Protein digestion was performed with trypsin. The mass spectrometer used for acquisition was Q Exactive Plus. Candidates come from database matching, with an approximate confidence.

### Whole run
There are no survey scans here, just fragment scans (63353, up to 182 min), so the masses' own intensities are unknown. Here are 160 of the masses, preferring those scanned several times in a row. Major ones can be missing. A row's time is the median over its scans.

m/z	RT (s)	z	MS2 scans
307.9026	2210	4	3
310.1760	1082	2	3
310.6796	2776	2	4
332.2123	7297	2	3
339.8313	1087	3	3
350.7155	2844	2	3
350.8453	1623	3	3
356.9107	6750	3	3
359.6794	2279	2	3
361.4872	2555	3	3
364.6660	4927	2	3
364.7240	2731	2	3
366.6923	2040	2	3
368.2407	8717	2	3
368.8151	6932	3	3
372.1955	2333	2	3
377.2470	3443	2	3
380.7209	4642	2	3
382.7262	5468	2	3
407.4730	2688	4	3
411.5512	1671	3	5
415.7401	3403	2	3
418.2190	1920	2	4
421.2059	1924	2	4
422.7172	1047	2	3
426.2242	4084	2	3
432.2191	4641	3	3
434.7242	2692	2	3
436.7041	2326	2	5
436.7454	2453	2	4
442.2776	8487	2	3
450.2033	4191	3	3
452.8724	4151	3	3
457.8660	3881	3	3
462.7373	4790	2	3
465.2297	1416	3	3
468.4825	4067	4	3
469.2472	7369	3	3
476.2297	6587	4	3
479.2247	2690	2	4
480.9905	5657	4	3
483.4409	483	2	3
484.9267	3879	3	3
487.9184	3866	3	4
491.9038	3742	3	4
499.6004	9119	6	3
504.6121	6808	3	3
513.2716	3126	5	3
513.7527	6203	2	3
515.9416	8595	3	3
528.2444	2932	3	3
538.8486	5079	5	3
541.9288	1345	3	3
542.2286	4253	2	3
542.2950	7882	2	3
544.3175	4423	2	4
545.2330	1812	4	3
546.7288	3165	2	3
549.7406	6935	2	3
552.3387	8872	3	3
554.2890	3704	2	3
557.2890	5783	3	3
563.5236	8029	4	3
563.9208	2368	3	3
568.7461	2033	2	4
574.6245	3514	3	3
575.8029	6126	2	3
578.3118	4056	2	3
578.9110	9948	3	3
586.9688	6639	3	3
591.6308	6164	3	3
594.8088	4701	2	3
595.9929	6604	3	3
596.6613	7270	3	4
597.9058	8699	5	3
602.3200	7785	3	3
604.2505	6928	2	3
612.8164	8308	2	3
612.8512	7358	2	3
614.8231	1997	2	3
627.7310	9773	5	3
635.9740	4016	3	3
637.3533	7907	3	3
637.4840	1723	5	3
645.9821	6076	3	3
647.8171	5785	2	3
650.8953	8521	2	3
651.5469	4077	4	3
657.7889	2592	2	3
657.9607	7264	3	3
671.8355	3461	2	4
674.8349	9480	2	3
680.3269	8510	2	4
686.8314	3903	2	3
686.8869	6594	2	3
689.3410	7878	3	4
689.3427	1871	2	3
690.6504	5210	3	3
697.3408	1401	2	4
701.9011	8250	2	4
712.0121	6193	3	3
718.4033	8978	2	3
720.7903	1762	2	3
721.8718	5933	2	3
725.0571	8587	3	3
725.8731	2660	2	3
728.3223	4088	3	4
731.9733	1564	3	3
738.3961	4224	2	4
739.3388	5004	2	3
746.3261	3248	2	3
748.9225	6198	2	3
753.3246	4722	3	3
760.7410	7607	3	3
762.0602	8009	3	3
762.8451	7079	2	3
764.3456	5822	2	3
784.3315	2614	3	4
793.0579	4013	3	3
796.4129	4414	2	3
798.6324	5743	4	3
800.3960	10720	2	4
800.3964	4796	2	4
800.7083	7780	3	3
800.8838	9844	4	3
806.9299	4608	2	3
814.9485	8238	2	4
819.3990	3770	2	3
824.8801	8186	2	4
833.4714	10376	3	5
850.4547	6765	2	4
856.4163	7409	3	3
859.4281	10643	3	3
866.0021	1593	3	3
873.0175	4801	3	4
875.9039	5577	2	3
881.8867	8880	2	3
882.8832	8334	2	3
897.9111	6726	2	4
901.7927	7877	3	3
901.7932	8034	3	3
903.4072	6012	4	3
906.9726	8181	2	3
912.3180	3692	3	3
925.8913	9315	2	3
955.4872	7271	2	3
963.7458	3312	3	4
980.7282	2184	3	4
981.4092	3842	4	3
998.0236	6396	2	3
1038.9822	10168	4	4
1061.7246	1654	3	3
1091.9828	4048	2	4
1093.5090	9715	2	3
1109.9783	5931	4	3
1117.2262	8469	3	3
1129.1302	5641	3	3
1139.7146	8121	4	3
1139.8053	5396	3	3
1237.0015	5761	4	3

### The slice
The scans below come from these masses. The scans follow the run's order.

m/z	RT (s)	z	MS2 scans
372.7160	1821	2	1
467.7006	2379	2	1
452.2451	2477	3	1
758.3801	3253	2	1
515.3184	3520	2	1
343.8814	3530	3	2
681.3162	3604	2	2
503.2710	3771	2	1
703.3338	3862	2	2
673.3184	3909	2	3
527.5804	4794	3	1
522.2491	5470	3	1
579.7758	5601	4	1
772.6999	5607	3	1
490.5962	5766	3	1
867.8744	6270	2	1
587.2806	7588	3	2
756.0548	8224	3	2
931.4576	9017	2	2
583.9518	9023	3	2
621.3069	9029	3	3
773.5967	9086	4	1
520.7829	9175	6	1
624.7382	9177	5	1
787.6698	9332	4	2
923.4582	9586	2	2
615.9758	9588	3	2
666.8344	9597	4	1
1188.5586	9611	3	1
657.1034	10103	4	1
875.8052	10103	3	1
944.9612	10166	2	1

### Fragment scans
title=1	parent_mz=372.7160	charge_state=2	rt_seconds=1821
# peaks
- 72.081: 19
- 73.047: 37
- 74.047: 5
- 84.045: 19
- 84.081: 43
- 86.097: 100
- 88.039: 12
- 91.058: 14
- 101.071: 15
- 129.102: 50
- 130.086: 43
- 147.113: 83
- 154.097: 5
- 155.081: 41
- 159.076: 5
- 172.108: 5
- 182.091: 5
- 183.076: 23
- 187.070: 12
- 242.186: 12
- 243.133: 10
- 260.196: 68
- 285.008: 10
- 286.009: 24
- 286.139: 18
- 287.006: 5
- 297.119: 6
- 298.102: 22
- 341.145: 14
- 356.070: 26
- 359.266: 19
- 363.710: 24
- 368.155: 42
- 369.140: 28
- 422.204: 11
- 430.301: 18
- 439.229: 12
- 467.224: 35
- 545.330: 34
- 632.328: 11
Sequence: QADAVLK, probability 0.95
Annotated peaks: immonium L/I (86.097) | y1 (147.113) | y2 (260.196) | y1-H2O (129.102) | immonium K-NH3 (84.081) | y1-NH3 (130.086) | b4-H2O (368.155) | b5-H2O (467.224) | y5 (545.330) | b4-NH3 (369.140) | p-H2O++ (363.710) | b2-NH3 (183.076) | b3-NH3 (298.102) | immonium V (72.081) | y3 (359.266) | immonium Q-NH3 (84.045) | y4 (430.301) | DAV internal (286.139) | a1 (101.071) | AD internal (187.070) | y2-H2O (242.186) | immonium D (88.039) | b3-H2O (297.119) | a2 (172.108) | AD-CO internal (159.076) | b2-H2O (182.091)

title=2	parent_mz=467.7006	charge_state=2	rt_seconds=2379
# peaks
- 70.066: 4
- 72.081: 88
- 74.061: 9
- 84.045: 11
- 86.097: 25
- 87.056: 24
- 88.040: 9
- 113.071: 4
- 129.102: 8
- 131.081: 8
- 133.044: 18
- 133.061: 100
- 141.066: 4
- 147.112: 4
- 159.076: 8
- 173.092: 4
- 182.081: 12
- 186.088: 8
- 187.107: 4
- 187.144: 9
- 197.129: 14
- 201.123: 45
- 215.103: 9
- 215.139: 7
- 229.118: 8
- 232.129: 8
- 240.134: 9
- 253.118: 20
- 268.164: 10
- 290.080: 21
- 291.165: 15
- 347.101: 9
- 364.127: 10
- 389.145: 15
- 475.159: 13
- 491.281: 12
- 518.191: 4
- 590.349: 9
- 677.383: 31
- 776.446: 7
Sequence: DIC(+57.02)EGQVN, probability 0.98
Annotated peaks: y1 (133.061) | immonium V (72.081) | a2 (201.123) | immonium L/I (86.097) | immonium N (87.056) | C(+57.02)E internal (290.080) | immonium C(cam) (133.044) | b3 (389.145) | C(+57.02)EGQ internal (475.159) | immonium E-H2O (84.045) | y2-NH3 (215.103) | a1 (88.040) | C(+57.02)EG internal (347.101) | y2 (232.129) | b2 (229.118) | GQ internal (186.088) | b4 (518.191)

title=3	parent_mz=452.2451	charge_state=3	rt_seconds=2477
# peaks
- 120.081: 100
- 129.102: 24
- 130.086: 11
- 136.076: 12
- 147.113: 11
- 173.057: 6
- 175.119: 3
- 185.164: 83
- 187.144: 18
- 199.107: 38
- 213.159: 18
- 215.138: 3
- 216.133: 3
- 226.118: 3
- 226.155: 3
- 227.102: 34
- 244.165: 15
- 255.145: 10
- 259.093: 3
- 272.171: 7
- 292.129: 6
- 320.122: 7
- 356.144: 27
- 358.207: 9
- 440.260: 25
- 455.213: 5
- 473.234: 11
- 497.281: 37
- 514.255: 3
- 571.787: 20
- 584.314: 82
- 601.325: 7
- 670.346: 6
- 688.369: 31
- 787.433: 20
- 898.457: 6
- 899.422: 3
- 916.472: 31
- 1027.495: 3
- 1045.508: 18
Sequence: VLPEEVSKDNPK, probability 0.99
Annotated peaks: a2 (185.164) | PE-CO internal (199.107) | PE internal (227.102) | y6 (688.369) | y8 (916.472) | PEE internal (356.144) | y1-H2O (129.102) | y10++ (571.787) | y7 (787.433) | b2 (213.159) | y9 (1045.508) | y2 (244.165) | y1-NH3 (130.086) | y4 (473.234) | y1 (147.113) | y3 (358.207) | y5 (601.325) | y6-H2O (670.346) | y8-H2O (898.457) | PEEV internal (455.213) | y9-H2O++ (514.255) | EE internal (259.093) | y2-H2O (226.155) | y9-H2O (1027.495) | SK internal (216.133)

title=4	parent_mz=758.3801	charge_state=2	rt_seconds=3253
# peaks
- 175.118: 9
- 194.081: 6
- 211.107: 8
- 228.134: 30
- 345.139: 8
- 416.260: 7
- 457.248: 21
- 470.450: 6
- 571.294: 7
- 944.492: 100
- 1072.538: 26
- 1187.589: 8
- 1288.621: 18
Sequence: VQTDQPIYNPGQR, probability 0.99
Annotated peaks: y8 (944.492) | b2 (228.134) | y9 (1072.538) | y4 (457.248) | y11 (1288.621) | y1 (175.118) | y10 (1187.589) | QTD internal (345.139) | b2-NH3 (211.107) | y5 (571.294)

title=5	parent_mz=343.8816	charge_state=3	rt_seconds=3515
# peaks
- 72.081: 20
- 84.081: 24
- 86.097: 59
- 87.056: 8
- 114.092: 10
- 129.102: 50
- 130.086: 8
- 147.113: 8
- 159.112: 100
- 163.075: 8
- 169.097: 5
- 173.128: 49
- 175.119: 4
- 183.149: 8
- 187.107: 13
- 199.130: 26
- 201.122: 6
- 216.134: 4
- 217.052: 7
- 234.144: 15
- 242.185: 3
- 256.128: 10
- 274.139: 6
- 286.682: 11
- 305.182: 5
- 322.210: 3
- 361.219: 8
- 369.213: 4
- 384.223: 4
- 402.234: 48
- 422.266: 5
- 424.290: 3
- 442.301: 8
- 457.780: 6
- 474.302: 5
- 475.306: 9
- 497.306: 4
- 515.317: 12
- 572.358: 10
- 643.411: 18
Sequence: SVSIKIPASK, probability 0.99
Annotated peaks: a2 (159.112) | immonium L/I (86.097) | y1-H2O (129.102) | SI-CO internal (173.128) | y4 (402.234) | immonium K-NH3 (84.081) | immonium V (72.081) | y6 (643.411) | y2 (234.144) | b2 (187.107) | b5 (515.317) | b3-H2O (256.128) | y1 (147.113) | SIKI internal (442.301) | y1-NH3 (130.086) | SI internal (201.122) | b3 (274.139) | y3 (305.182) | b2-H2O (169.097) | y8++ (422.266) | y4-H2O (384.223) | b4-H2O (369.213) | y2-H2O (216.134) | b5-H2O (497.306) | y6++ (322.210) | IK internal (242.185)

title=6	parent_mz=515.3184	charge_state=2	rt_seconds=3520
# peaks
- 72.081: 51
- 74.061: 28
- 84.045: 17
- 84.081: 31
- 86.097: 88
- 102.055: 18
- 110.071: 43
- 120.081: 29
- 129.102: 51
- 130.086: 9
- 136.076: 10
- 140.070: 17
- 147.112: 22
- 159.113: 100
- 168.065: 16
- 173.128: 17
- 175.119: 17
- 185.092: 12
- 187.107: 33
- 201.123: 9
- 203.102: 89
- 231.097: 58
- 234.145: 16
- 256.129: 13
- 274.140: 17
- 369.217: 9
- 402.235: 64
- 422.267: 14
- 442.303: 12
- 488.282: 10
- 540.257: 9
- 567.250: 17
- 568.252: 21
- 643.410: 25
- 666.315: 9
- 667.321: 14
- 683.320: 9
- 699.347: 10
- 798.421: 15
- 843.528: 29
Same neutral mass as scan 5, at another charge and at about the same time. Recurring here: that scan's b2, b3, y1, y2, y4, y6 and y8++.
Sequence: SVSIKIPASK, probability 0.99
Annotated peaks: a2 (159.113) | immonium L/I (86.097) | y4 (402.235) | immonium V (72.081) | y1-H2O (129.102) | b2 (187.107) | immonium K-NH3 (84.081) | y8 (843.528) | y6 (643.410) | y1 (147.112) | SI-CO internal (173.128) | b3 (274.140) | y2 (234.145) | y8++ (422.267) | b3-H2O (256.129) | SIKI internal (442.303) | SI internal (201.123) | y1-NH3 (130.086) | b4-H2O (369.217)

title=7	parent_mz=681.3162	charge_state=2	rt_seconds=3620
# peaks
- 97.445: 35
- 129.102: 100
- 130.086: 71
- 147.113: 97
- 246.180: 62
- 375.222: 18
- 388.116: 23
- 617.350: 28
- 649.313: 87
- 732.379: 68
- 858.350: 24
Sequence: (-17.03)-QEM(+15.99)NKDLEEVK, probability 0.99
Annotated peaks: y1-H2O (129.102) | y1 (147.113) | p-CH4SO++ (649.313) | y1-NH3 (130.086) | y6 (732.379) | y2 (246.180) | y5 (617.350) | b3 (388.116) | y3 (375.222)

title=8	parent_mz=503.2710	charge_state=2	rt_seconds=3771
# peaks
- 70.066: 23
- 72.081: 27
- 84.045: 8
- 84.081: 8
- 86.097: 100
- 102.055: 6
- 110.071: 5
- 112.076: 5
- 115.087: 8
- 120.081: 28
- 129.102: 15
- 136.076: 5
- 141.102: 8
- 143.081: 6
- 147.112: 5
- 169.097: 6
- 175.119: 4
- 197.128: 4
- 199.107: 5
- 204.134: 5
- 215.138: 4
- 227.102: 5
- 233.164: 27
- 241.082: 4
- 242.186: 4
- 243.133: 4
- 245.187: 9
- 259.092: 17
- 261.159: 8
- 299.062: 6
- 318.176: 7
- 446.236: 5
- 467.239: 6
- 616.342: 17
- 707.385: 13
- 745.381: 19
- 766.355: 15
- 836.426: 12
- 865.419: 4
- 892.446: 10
Sequence: IFEGLQGNK, probability 0.99
Annotated peaks: immonium L/I (86.097) | immonium F (120.081) | a2 (233.164) | b7 (745.381) | y6 (616.342) | y1-H2O (129.102) | y8 (892.446) | immonium K-NH3 (84.081) | b2 (261.159) | immonium E-H2O (84.045) | y3 (318.176) | immonium E (102.055) | y1 (147.112) | y4 (446.236)

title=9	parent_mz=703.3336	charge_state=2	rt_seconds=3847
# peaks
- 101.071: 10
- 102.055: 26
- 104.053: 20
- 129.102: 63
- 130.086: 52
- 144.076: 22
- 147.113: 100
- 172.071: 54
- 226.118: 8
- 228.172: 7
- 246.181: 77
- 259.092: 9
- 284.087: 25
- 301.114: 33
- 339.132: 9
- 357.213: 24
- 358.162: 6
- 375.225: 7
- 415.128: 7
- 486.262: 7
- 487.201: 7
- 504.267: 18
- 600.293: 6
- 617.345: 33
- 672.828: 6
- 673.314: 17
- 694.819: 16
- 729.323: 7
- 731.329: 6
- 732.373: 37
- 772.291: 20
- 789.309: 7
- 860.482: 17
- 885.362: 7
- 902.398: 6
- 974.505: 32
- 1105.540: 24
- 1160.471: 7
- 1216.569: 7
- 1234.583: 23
Against scan 7, the neutral mass is about 44.03 Da heavier. Shared peaks include scan 7's y1, y2, y3, y5 and y6.
Sequence: (+43.01)-QEMNKDLEEVK, probability 0.75
Annotated peaks: y1 (147.113) | y2 (246.181) | y1-H2O (129.102) | b1 (172.071) | y1-NH3 (130.086) | y6 (732.373) | y5 (617.345) | b2 (301.114) | y8 (974.505) | immonium E (102.055) | b2-NH3 (284.087) | y9 (1105.540) | y3-H2O (357.213) | y10 (1234.583) | a1 (144.076) | b6-NH3 (772.291) | immonium M (104.053) | y4 (504.267) | y7 (860.482) | p-NH3++ (694.819) | immonium Q (101.071) | EE internal (259.092) | y3 (375.225) | y4-H2O (486.262) | b6 (789.309) | y10-H2O (1216.569) | b3-NH3 (415.128) | DLEE internal (487.201) | b9 (1160.471) | b7-NH3 (885.362) | y2-H2O (228.172) | b7 (902.398)

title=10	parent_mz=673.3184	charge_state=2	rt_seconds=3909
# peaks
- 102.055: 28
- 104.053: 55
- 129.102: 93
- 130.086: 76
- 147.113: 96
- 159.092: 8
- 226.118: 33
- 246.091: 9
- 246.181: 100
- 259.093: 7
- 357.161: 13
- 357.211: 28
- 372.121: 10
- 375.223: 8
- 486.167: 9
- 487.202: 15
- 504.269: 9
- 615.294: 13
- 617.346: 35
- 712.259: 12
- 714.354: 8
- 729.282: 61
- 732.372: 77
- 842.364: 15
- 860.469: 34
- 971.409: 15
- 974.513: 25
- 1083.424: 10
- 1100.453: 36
Relative to scan 7, the neutral mass is about 16.00 Da lighter. Recurring here: that scan's y1, y2, y3, y5 and y6. Shifted by that mass: that scan's b3 to 372.121.
Sequence: (-17.03)-QEMNKDLEEVK, probability 0.99
Annotated peaks: y2 (246.181) | y1 (147.113) | y1-H2O (129.102) | y6 (732.372) | y1-NH3 (130.086) | b6 (729.282) | immonium M (104.053) | b9 (1100.453) | y5 (617.346) | y7 (860.469) | immonium E (102.055) | y3-H2O (357.211) | y8 (974.513) | b8 (971.409) | b7 (842.364) | DLEE internal (487.202) | b6-NH3 (712.259) | b3 (372.121) | b9-NH3 (1083.424) | b4 (486.167) | y4 (504.269) | MN internal (246.091) | y3 (375.223) | y6-H2O (714.354) | EE internal (259.093)

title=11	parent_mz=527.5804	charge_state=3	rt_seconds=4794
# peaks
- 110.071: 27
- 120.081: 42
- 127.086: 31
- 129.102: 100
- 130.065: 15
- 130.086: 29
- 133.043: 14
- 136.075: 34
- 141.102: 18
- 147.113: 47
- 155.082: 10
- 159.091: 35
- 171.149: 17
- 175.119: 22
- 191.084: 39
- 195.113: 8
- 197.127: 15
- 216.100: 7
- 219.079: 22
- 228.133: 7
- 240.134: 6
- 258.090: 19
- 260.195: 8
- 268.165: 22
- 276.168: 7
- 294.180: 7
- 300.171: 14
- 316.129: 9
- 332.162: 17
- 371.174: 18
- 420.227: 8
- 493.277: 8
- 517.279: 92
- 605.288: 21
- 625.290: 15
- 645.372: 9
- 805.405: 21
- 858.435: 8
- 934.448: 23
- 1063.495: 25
Sequence: M(+15.99)ALWEEC(+57.02)KPC(+57.02)LK, probability 0.99
Annotated peaks: y1-H2O (129.102) | y4 (517.279) | y1 (147.113) | a2 (191.084) | immonium W (159.091) | y1-NH3 (130.086) | y8 (1063.495) | y7 (934.448) | b2 (219.079) | b3-CH4SO (268.165) | y6 (805.405) | PC(+57.02) internal (258.090) | PC(+57.02)L internal (371.174) | b3 (332.162) | y9++ (625.290) | LW internal (300.171) | immonium C(cam) (133.043) | b2-CH4SO (155.082) | y5 (645.372) | WE internal (316.129) | y2 (260.195) | y3 (420.227)

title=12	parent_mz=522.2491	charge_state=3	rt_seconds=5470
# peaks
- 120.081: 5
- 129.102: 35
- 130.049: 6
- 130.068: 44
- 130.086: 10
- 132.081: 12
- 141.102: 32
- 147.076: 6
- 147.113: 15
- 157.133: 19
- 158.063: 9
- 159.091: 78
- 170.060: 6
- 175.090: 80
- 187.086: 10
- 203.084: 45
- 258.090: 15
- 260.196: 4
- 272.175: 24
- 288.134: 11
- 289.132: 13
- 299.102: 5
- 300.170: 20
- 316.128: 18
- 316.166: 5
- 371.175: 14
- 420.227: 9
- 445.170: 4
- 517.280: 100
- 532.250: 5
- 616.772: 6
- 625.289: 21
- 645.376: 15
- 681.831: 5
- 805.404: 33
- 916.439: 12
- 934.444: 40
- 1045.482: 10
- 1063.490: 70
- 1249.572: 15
Compared with scan 11, this peptide measures about 15.99 Da lighter. Recurring here: scan 11's y2, y3, y4, y5, y6, y7, y8 and y9++. Moved by the same mass: scan 11's b2 to 203.084, b3 to 316.166.
Sequence: MALWEEC(+57.02)KPC(+57.02)LK, probability 0.99
Annotated peaks: y4 (517.280) | a2 (175.090) | immonium W (159.091) | y8 (1063.490) | b2 (203.084) | y7 (934.444) | y1-H2O (129.102) | y6 (805.404) | LW-CO internal (272.175) | y9++ (625.289) | LW internal (300.170) | WE internal (316.128) | y1 (147.113) | PC(+57.02) internal (258.090) | y5 (645.376) | y9 (1249.572) | PC(+57.02)L internal (371.175) | C(+57.02)K internal (289.132) | y7-H2O (916.439) | WE-CO internal (288.134) | y8-H2O (1045.482) | y1-NH3 (130.086) | y3 (420.227) | y9-NH3++ (616.772) | b3 (316.166) | y10++ (681.831) | y8++ (532.250) | y2 (260.196) | WEE internal (445.170)

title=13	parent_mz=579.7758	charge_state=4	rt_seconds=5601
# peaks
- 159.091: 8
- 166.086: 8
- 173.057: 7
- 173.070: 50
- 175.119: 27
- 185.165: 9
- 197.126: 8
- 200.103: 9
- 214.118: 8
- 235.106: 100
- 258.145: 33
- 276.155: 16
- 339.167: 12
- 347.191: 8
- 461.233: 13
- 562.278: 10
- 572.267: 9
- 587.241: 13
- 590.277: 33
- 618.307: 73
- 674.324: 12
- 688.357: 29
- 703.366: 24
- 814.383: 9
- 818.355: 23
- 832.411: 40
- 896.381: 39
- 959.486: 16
Sequence: DGEERPKVEDVTEELENAEK, probability 0.90
Annotated peaks: y7 (832.411) | y2-H2O (258.145) | y5 (590.277) | y6 (703.366) | y2 (276.155) | y4 (461.233) | b5 (587.241) | y7-H2O (814.383) | y5-H2O (572.267) | y3 (347.191) | b2 (173.057)

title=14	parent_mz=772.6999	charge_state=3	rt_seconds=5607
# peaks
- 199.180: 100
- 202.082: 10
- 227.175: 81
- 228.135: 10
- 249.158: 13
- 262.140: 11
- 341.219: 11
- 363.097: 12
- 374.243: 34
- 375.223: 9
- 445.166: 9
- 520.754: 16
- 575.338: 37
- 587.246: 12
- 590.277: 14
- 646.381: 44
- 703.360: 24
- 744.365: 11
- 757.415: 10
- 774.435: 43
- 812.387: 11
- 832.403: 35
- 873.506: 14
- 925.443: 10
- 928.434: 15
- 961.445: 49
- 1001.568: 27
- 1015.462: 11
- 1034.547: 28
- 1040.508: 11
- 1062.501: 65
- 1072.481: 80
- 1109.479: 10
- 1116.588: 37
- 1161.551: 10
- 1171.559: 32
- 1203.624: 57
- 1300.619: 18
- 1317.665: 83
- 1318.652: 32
The same neutral mass as scan 13, at another charge and at about the same time. Recurring here: scan 13's b5, y5, y6 and y7.
Sequence: DGEERPKVEDVTEELENAEK, probability 0.99
Annotated peaks: y9 (1062.501) | y8 (961.445) | y7 (832.403) | y6 (703.360) | b9++ (520.754) | b16++ (928.434) | y5 (590.277) | b5 (587.246) | b7 (812.387) | b9 (1040.508) | y10 (1161.551)
Likely interfering peptide: IINSDQVQASLLDK, 2+, precursor 772.42. Ions: b2 (227.175) | y2 (262.140) | b3 (341.219) | y3 (375.223) | y5 (575.338) | y6 (646.381) | y7 (774.435) | y8 (873.506) | y10 (1116.588) | y11 (1203.624) | y12 (1317.665)

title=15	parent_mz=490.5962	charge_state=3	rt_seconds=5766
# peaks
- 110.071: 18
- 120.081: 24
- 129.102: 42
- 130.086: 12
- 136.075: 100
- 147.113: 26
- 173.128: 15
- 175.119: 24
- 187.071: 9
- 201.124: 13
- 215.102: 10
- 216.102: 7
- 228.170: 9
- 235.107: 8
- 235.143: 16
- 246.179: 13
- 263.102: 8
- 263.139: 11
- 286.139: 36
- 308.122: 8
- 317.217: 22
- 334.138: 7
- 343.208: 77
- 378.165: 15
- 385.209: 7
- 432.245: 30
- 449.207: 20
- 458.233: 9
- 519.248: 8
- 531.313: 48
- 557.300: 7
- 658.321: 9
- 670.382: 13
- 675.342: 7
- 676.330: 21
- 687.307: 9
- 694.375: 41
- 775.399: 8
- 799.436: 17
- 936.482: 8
Sequence: LSYGLHELVDPAR, probability 0.99
Annotated peaks: immonium Y (136.075) | y3 (343.208) | y1 (175.119) | immonium H (110.071) | y7 (799.436) | a2 (173.128) | y6 (670.382) | b2 (201.124) | y4 (458.233) | y8 (936.482) | SYG internal (308.122) | y5 (557.300)

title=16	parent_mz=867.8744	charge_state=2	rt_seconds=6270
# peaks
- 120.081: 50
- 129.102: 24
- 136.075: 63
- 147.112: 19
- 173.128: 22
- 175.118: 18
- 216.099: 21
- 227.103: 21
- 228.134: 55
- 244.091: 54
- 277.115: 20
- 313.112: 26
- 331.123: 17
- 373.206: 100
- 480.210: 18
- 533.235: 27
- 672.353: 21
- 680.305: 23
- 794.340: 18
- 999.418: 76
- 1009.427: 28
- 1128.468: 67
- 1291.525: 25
Sequence: INESYEGFDFC(+57.02)PEK, probability 0.90
Annotated peaks: y3 (373.206) | y8 (999.418) | y9 (1128.468) | immonium Y (136.075) | b2 (228.134) | NE internal (244.091) | immonium F (120.081) | y4 (533.235) | NES-H2O internal (313.112) | y10 (1291.525) | y1-H2O (129.102) | y5 (680.305) | PE internal (227.103) | NE-CO internal (216.099) | y1 (147.112) | NES internal (331.123)

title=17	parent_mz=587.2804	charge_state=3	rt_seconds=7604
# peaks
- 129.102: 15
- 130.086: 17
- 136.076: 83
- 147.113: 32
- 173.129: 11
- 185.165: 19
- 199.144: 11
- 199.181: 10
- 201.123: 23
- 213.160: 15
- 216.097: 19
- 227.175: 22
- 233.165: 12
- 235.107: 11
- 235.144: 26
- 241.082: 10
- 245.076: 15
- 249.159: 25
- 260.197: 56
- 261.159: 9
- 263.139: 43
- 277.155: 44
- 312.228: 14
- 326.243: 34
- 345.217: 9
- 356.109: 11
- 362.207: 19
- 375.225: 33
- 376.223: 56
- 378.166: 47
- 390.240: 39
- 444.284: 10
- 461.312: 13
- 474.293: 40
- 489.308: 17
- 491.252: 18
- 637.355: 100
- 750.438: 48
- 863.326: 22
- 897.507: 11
Sequence: LSSSDEEDFLYVDIK, probability 0.99
Annotated peaks: y5 (637.355) | immonium Y (136.076) | LYV internal (376.223) | y2 (260.197) | y6 (750.438) | YVD internal (378.166) | LY internal (277.155) | YV internal (263.139) | y4 (474.293) | y3 (375.225) | y1 (147.113) | YV-CO internal (235.144) | LY-CO internal (249.159) | b2 (201.123) | b8 (863.326) | LYVD internal (491.252) | y1-NH3 (130.086) | y1-H2O (129.102) | DE internal (245.076) | FL-CO internal (233.165) | a2 (173.129) | y7 (897.507) | FL internal (261.159)

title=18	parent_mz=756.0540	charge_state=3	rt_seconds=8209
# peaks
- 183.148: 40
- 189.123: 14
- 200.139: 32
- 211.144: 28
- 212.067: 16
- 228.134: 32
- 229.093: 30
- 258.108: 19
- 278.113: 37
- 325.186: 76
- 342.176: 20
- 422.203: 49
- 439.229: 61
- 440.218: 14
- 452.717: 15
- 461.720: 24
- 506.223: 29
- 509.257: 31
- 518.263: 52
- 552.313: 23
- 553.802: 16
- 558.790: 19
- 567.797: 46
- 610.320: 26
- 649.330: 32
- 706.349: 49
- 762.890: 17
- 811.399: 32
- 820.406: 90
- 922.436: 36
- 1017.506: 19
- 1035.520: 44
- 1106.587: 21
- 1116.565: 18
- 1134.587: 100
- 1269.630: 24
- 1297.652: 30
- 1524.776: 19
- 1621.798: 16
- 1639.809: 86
Sequence: EGAIHREELVYNLDPLNNLG, probability 0.45; or EGAIHREEIVYNLDPLNNLG, probability 0.45
The I/L forms fit the peaks equally well.
Annotated peaks, assuming the first: b10 (1134.587) | b14++ (820.406) | b14 (1639.809) | PLN internal (325.186) | PLNN internal (439.229) | b9++ (518.263) | b12++ (706.349) | b10++ (567.797) | b9 (1035.520) | PL-CO internal (183.148) | YN internal (278.113) | b8 (922.436) | b14-H2O++ (811.399) | b11++ (649.330) | NL internal (228.134) | NL-CO internal (200.139) | b9-H2O++ (509.257) | b11 (1297.652) | NN internal (229.093) | YNLD internal (506.223) | PL internal (211.144) | y6-NH3 (610.320) | b8++ (461.720) | PLNNL internal (552.313) | a10 (1106.587) | LNN internal (342.176) | b3 (258.108) | b9-H2O (1017.506) | b13 (1524.776) | b10-H2O++ (558.790) | b13++ (762.890) | b14-H2O (1621.798) | b8-H2O++ (452.717) | y2 (189.123)

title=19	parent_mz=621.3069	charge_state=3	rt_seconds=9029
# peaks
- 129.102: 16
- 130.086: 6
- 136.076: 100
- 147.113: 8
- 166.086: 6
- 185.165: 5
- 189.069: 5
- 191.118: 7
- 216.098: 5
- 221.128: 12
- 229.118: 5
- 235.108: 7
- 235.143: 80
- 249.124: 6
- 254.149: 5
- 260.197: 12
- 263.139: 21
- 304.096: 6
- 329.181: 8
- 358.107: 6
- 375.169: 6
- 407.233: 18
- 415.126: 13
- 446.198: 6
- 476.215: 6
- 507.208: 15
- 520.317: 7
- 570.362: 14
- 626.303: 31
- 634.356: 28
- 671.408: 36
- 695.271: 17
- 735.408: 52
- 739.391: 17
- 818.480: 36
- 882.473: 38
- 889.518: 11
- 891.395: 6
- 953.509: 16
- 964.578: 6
Sequence: YVEDMGLTAFTNLM(+15.99)IK, probability 0.99
Annotated peaks: immonium Y (136.076) | a2 (235.143) | y6 (735.408) | y7 (882.473) | y6-CH4SO (671.408) | y7-CH4SO (818.480) | y5 (634.356) | b2 (263.139) | y3 (407.233) | b6 (695.271) | y1-H2O (129.102) | y8 (953.509) | b4 (507.208) | y5-CH4SO (570.362) | FT-CO internal (221.128) | y2 (260.197) | y8-CH4SO (889.518) | TNL internal (329.181) | y1 (147.113) | y4 (520.317) | y1-NH3 (130.086) | DMG internal (304.096) | NLM(+15.99) internal (375.169) | TNLM(+15.99) internal (476.215) | FT internal (249.124) | b8-H2O (891.395) | VE internal (229.118) | MG internal (189.069) | TN internal (216.098)

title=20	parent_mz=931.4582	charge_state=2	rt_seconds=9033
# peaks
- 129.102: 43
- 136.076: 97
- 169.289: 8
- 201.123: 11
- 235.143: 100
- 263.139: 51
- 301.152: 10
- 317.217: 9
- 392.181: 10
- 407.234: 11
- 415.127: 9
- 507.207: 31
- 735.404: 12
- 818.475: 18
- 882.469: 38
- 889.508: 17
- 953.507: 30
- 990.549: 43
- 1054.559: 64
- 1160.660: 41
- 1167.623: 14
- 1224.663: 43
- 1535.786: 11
The same neutral mass as scan 19, at another charge and at about the same time. Recurring here: scan 19's b2, b4, y3, y6, y7 and y8.
Sequence: YVEDMGLTAFTNLM(+15.99)IK, probability 0.99
Annotated peaks: a2 (235.143) | immonium Y (136.076) | y9 (1054.559) | b2 (263.139) | y1-H2O (129.102) | y11 (1224.663) | y11-CH4SO (1160.660) | y7 (882.469) | b4 (507.207) | y8 (953.507) | y7-CH4SO (818.475) | y8-CH4SO (889.508) | y6 (735.404) | y3 (407.234) | b3 (392.181)

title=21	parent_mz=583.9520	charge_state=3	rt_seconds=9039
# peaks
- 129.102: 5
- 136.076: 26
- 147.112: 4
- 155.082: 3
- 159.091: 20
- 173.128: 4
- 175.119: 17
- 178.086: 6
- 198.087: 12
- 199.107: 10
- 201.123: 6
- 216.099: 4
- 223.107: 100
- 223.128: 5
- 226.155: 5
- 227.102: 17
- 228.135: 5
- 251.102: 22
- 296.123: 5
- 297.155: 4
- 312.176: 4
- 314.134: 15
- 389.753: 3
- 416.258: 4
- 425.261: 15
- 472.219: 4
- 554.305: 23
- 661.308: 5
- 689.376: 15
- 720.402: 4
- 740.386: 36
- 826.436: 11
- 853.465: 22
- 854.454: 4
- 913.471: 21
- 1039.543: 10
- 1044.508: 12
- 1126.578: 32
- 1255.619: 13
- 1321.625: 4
Sequence: SYFPESWLWEIHR, probability 0.99
Annotated peaks: a2 (223.107) | y5 (740.386) | y8 (1126.578) | immonium Y (136.076) | y4 (554.305) | b2 (251.102) | y6 (853.465) | immonium W (159.091) | y1 (175.119) | PE internal (227.102) | PES internal (314.134) | y3 (425.261) | y9 (1255.619) | PE-CO internal (199.107) | y7 (1039.543) | PES-H2O internal (296.123) | y2 (312.176)

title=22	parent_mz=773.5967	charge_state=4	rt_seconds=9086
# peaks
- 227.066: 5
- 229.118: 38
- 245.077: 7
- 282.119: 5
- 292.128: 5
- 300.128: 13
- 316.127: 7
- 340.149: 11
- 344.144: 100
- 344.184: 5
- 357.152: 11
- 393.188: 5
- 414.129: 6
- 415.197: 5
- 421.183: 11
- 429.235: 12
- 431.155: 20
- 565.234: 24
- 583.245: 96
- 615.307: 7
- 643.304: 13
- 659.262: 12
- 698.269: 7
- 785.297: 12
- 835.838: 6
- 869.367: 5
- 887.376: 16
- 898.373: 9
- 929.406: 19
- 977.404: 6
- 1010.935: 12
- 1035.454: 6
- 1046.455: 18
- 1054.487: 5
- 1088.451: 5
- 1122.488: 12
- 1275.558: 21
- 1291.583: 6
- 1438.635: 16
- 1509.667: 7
Sequence: LDDLWEDIAYGLQDQGHSHLSDPEGHSG, probability 0.99
Annotated peaks: b3 (344.144) | y6 (583.245) | b2 (229.118) | y6-H2O (565.234) | WED internal (431.155) | y18++ (929.406) | y20++ (1046.455) | b7 (887.376) | b5 (643.304) | y3 (300.128) | y8 (785.297) | y19++ (1010.935) | y11 (1122.488) | y4 (357.152) | PEGH internal (421.183) | y9 (898.373) | ED internal (245.077) | y7 (698.269) | WE internal (316.127) | y16-NH3++ (835.838) | b11 (1291.583) | y10 (1035.454) | b7-H2O (869.367) | DLW internal (415.197) | ED-H2O internal (227.066) | y3-H2O (282.119) | y6++ (292.128)

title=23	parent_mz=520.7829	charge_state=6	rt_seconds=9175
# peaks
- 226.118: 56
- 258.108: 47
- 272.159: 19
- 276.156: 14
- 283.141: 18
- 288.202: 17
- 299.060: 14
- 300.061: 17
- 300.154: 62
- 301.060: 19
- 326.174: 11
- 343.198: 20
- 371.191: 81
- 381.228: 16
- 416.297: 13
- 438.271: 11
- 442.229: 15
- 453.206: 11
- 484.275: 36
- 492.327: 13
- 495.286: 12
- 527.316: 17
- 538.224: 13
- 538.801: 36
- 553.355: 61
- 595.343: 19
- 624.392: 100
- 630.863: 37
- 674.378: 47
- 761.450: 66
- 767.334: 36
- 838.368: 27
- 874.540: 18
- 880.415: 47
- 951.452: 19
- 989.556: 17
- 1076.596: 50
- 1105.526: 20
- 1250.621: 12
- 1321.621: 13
Sequence: IADALASAAGHLDDLPGALSALSDLHAHKLR, probability 0.99
Annotated peaks: y5 (624.392) | b4 (371.191) | y6 (761.450) | b3 (300.154) | y4 (553.355) | PGA internal (226.118) | y9 (1076.596) | y12++ (674.378) | ADA internal (258.108) | y11++ (630.863) | b5 (484.275) | y9++ (538.801) | a4 (343.198) | y10++ (595.343) | a3 (272.159) | y7 (874.540) | y2 (288.202) | y8 (989.556) | y6++ (381.228) | b14 (1321.621) | y3 (416.297) | y8++ (495.286) | SDLH internal (453.206)

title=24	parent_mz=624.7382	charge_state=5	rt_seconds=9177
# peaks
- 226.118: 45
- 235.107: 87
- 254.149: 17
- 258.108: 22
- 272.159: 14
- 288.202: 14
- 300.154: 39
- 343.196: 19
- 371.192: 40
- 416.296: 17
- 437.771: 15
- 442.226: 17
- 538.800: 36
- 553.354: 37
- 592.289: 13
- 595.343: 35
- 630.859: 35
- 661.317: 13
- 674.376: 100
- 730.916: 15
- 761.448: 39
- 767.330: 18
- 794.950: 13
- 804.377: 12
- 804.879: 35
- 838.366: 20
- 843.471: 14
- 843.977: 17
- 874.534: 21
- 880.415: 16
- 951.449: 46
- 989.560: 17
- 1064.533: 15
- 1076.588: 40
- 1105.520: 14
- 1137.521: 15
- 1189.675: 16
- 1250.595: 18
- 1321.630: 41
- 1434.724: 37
Same neutral mass as scan 23, in a different charge state and at about the same time. Shared peaks include that scan's y6, y7, y8, y9, y9++, y10++, y11++ and y12++.
Sequence: IADALASAAGHLDDLPGALSALSDLHAHKLR, probability 0.99
Annotated peaks: y12++ (674.376) | PGA internal (226.118) | b14 (1321.630) | y9 (1076.588) | b4 (371.192) | b3 (300.154) | y6 (761.448) | y4 (553.354) | b15 (1434.724) | y9++ (538.800) | y10++ (595.343) | y11++ (630.859) | ADA internal (258.108) | y7 (874.534) | a4 (343.196) | y3 (416.296) | y8 (989.560) | y16++ 13C (843.977) | y10 (1189.675) | y7++ (437.771) | y13++ (730.916) | a3 (272.159) | y2 (288.202) | y16++ (843.471) | b14++ (661.317) | y15++ (794.950)

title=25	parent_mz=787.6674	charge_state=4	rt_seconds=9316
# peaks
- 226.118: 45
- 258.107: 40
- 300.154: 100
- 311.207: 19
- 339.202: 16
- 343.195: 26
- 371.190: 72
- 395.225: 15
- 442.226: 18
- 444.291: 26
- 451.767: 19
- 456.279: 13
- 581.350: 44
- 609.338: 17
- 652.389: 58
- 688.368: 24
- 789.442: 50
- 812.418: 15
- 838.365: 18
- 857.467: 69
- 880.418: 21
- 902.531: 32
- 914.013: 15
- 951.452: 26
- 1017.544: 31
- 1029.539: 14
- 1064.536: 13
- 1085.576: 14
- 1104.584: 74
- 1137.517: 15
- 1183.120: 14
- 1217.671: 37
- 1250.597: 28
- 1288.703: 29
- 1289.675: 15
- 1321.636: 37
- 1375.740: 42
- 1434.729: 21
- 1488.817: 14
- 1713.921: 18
Against scan 24, this peptide measures about 27.99 Da heavier. The peaks in common include scan 24's b3, b4, b14 and b15. Shifted by that mass, divided by the ion's charge: scan 24's y3 to 444.291, y4 to 581.350, y6 to 789.442, y7 to 902.531, y7++ to 451.767.
Sequence: IADALASAAGHLDDLPGALSALSDLHAHK(+27.99)LR, probability 0.90
Annotated peaks: b3 (300.154) | y9 (1104.584) | b4 (371.190) | y16++ (857.467) | y5 (652.389) | y6 (789.442) | PGA internal (226.118) | y4 (581.350) | y12 (1375.740) | ADA internal (258.107) | y10 (1217.671) | b14 (1321.636) | y7 (902.531) | y8 (1017.544) | y11 (1288.703) | y3 (444.291) | a4 (343.195) | y12++ (688.368) | b15 (1434.729) | y7++ (451.767) | y16 (1713.921) | y10++ (609.338) | LPGA internal (339.202) | y6++ (395.225) | y17++ (914.013) | y23+++ (812.418) | y20++ (1085.576) | y13 (1488.817)

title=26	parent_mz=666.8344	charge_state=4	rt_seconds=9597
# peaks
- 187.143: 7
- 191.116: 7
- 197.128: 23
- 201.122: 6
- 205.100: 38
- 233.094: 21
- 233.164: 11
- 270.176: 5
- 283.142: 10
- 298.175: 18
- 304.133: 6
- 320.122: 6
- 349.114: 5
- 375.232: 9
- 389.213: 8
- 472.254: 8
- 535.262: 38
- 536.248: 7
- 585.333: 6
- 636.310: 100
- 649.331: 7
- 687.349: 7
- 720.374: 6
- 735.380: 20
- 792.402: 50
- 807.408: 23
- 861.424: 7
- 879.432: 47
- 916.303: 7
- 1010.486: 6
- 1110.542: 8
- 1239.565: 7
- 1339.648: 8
Sequence: LTTPTYGDLNHLVSAAMSGVTC(+57.02)SLR, probability 0.90
Annotated peaks: y5 (636.310) | y7 (792.402) | y8 (879.432) | y4 (535.262) | b2-H2O (197.128) | y6 (735.380) | b3-H2O (298.175) | y3 (375.232) | a2 (187.143) | y12 (1239.565) | y8-H2O (861.424) | y9 (1010.486) | VT internal (201.122) | TC(+57.02)S internal (349.114)

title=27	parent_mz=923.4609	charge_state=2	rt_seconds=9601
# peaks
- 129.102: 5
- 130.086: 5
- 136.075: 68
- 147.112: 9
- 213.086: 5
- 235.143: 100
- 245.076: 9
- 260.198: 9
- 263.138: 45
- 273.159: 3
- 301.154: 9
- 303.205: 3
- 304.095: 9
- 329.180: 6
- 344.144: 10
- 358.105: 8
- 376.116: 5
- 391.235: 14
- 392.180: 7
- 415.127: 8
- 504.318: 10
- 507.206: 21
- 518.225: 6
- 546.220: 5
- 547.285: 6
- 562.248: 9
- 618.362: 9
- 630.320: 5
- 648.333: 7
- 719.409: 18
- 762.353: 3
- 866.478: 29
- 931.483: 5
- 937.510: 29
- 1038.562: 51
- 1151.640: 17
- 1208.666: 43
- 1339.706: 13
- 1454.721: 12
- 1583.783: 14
Relative to scan 19, the neutral mass is about 15.99 Da lighter. Shared peaks include that scan's b2, b4, y1 and y2. Moved by the same mass: that scan's y3 to 391.235, y4 to 504.318, y5 to 618.362, y6 to 719.409, y7 to 866.478.
Sequence: YVEDMGLTAFTNLMIK, probability 0.99
Annotated peaks: a2 (235.143) | immonium Y (136.075) | y9 (1038.562) | b2 (263.138) | y11 (1208.666) | y8 (937.510) | y7 (866.478) | b4 (507.206) | y6 (719.409) | y10 (1151.640) | y3 (391.235) | y14 (1583.783) | y12 (1339.706) | y13 (1454.721) | VED internal (344.144) | y4 (504.318) | y2 (260.198) | y5 (618.362) | DMG internal (304.095) | ED internal (245.076) | y1 (147.112) | EDM-H2O internal (358.105) | b3 (392.180) | TNL internal (329.180) | y1-NH3 (130.086) | EDM internal (376.116) | y1-H2O (129.102)

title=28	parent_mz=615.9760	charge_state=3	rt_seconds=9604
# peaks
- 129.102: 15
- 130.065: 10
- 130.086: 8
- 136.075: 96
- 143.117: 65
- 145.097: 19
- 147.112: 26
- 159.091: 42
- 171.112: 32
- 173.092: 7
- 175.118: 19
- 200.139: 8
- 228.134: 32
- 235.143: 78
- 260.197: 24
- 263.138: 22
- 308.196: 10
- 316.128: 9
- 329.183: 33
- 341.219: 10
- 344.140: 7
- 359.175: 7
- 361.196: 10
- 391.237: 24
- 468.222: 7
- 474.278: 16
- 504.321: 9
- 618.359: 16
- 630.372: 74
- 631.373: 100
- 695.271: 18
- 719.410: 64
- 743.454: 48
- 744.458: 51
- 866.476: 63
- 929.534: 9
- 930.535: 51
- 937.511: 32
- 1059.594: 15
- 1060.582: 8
The same neutral mass as scan 27, at another charge and at about the same time. The peaks in common include scan 27's y1, y2, y3, y4, y5, y6, y7 and y8.
Sequence: YVEDMGLTAFTNLMIK, probability 0.99
Annotated peaks: immonium Y (136.075) | a2 (235.143) | GL-CO internal (143.117) | y6 (719.410) | y7 (866.476) | TNL internal (329.183) | GL internal (171.112) | NL internal (228.134) | y8 (937.511) | y1 (147.112) | y3 (391.237) | y2 (260.197) | b2 (263.138) | TA-CO internal (145.097) | b6 (695.271) | y5 (618.359) | y1-H2O (129.102) | y4 (504.321) | y1-NH3 (130.086) | NL-CO internal (200.139) | TA internal (173.092) | NLM internal (359.175)

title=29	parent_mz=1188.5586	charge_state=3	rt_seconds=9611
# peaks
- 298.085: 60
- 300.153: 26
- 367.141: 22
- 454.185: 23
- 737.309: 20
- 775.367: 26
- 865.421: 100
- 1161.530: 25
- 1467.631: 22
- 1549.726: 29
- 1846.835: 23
Sequence: C(+39.99)PGRPWKPASWKDPNTETTEFSDFDLLDALS, probability 0.35
Annotated peaks: b7 (865.421) | b3 (298.085) | b13 (1549.726) | LDA internal (300.153) | b13++ (775.367) | b20++ (1161.530) | b4 (454.185) | b6 (737.309)

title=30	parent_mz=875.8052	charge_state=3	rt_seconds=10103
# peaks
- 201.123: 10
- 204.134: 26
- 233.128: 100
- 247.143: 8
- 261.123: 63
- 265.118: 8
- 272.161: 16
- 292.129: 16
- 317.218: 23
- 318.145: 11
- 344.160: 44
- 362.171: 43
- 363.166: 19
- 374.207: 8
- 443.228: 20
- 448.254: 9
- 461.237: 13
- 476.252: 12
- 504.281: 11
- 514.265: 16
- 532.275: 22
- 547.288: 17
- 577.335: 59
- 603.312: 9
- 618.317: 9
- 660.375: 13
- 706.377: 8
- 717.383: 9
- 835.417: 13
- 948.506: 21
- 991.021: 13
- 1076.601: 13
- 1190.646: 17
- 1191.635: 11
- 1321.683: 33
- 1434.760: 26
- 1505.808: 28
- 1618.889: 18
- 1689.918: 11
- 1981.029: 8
Sequence: PYTVAIAGYALALMNKLEEPYLGK, probability 0.99
Annotated peaks: a2 (233.128) | b2 (261.123) | y5 (577.335) | b3-H2O (344.160) | b3 (362.171) | y11 (1321.683) | y13 (1505.808) | y2 (204.134) | y12 (1434.760) | y3 (317.218) | b5 (532.275) | y8 (948.506) | b4-H2O (443.228) | AGYA internal (363.166) | y14 (1618.889) | y10 (1190.646) | AGY internal (292.129) | b5-H2O (514.265) | TVA internal (272.161) | y7 (835.417) | b4 (461.237) | y18++ (991.021) | y9 (1076.601) | a5 (504.281) | b12 (1191.635) | y15 (1689.918) | TV internal (201.123) | y18 (1981.029) | YT internal (265.118) | y6 (706.377) | PYL internal (374.207)

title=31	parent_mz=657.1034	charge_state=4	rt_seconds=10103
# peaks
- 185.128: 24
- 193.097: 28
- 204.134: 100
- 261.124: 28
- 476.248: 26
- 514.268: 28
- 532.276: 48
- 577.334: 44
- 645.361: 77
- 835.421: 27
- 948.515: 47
Same neutral mass as scan 30, at another charge and at about the same time. Recurring here: scan 30's b2, b5, y2, y5 and y7.
Sequence: PYTVAIAGYALALMNKLEEPYLGK, probability 0.90
Annotated peaks: y2 (204.134) | b6 (645.361) | b5 (532.276) | y5 (577.334) | b2 (261.124) | b5-H2O (514.268) | y7 (835.421) | AI internal (185.128)

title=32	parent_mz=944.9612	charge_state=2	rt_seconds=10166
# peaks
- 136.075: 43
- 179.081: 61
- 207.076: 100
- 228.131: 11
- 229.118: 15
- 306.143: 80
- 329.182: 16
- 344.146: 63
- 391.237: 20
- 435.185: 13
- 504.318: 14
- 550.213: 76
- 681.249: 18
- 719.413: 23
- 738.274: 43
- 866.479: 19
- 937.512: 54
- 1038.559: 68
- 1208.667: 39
Compared with scan 27, the neutral mass is about 43.00 Da heavier. The peaks in common include that scan's y3, y4, y6, y7, y8, y9 and y11. Shifted by that mass: that scan's b2 to 306.143, b3 to 435.185, b4 to 550.213.
Sequence: (+43.01)-YVEDMGLTAFTNLMIK, probability 0.90
Annotated peaks: b1 (207.076) | b2 (306.143) | b4 (550.213) | y9 (1038.559) | VED internal (344.146) | a1 (179.081) | y8 (937.512) | b6 (738.274) | immonium Y (136.075) | y11 (1208.667) | y6 (719.413) | y3 (391.237) | y7 (866.479) | b5 (681.249) | TNL internal (329.182) | VE internal (229.118) | y4 (504.318) | b3 (435.185) | NL internal (228.131)

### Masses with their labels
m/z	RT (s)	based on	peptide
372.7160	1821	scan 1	QADAVLK
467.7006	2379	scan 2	DIC(+57.02)EGQVN
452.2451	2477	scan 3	VLPEEVSKDNPK
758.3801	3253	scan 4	VQTDQPIYNPGQR
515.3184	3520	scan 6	SVSIKIPASK
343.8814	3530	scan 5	SVSIKIPASK
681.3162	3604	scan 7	(-17.03)-QEM(+15.99)NKDLEEVK
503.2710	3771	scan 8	IFEGLQGNK
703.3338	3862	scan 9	(+43.01)-QEMNKDLEEVK (uncertain)
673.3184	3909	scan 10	(-17.03)-QEMNKDLEEVK
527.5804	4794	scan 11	M(+15.99)ALWEEC(+57.02)KPC(+57.02)LK
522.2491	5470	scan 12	MALWEEC(+57.02)KPC(+57.02)LK
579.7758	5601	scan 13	DGEERPKVEDVTEELENAEK
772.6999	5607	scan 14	DGEERPKVEDVTEELENAEK
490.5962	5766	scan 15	LSYGLHELVDPAR
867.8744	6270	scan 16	INESYEGFDFC(+57.02)PEK
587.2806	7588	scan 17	LSSSDEEDFLYVDIK
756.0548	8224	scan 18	EGAIHREELVYNLDPLNNLG (I or L uncertain)
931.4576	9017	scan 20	YVEDMGLTAFTNLM(+15.99)IK
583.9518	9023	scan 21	SYFPESWLWEIHR
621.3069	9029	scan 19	YVEDMGLTAFTNLM(+15.99)IK
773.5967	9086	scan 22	LDDLWEDIAYGLQDQGHSHLSDPEGHSG
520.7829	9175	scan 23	IADALASAAGHLDDLPGALSALSDLHAHKLR
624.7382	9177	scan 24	IADALASAAGHLDDLPGALSALSDLHAHKLR
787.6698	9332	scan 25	IADALASAAGHLDDLPGALSALSDLHAHK(+27.99)LR
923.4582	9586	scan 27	YVEDMGLTAFTNLMIK
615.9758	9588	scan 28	YVEDMGLTAFTNLMIK
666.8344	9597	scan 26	LTTPTYGDLNHLVSAAMSGVTC(+57.02)SLR
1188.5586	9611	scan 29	C(+39.99)PGRPWKPASWKDPNTETTEFSDFDLLDALS (only a guess)
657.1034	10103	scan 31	PYTVAIAGYALALMNKLEEPYLGK
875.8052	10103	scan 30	PYTVAIAGYALALMNKLEEPYLGK
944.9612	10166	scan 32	(+43.01)-YVEDMGLTAFTNLMIK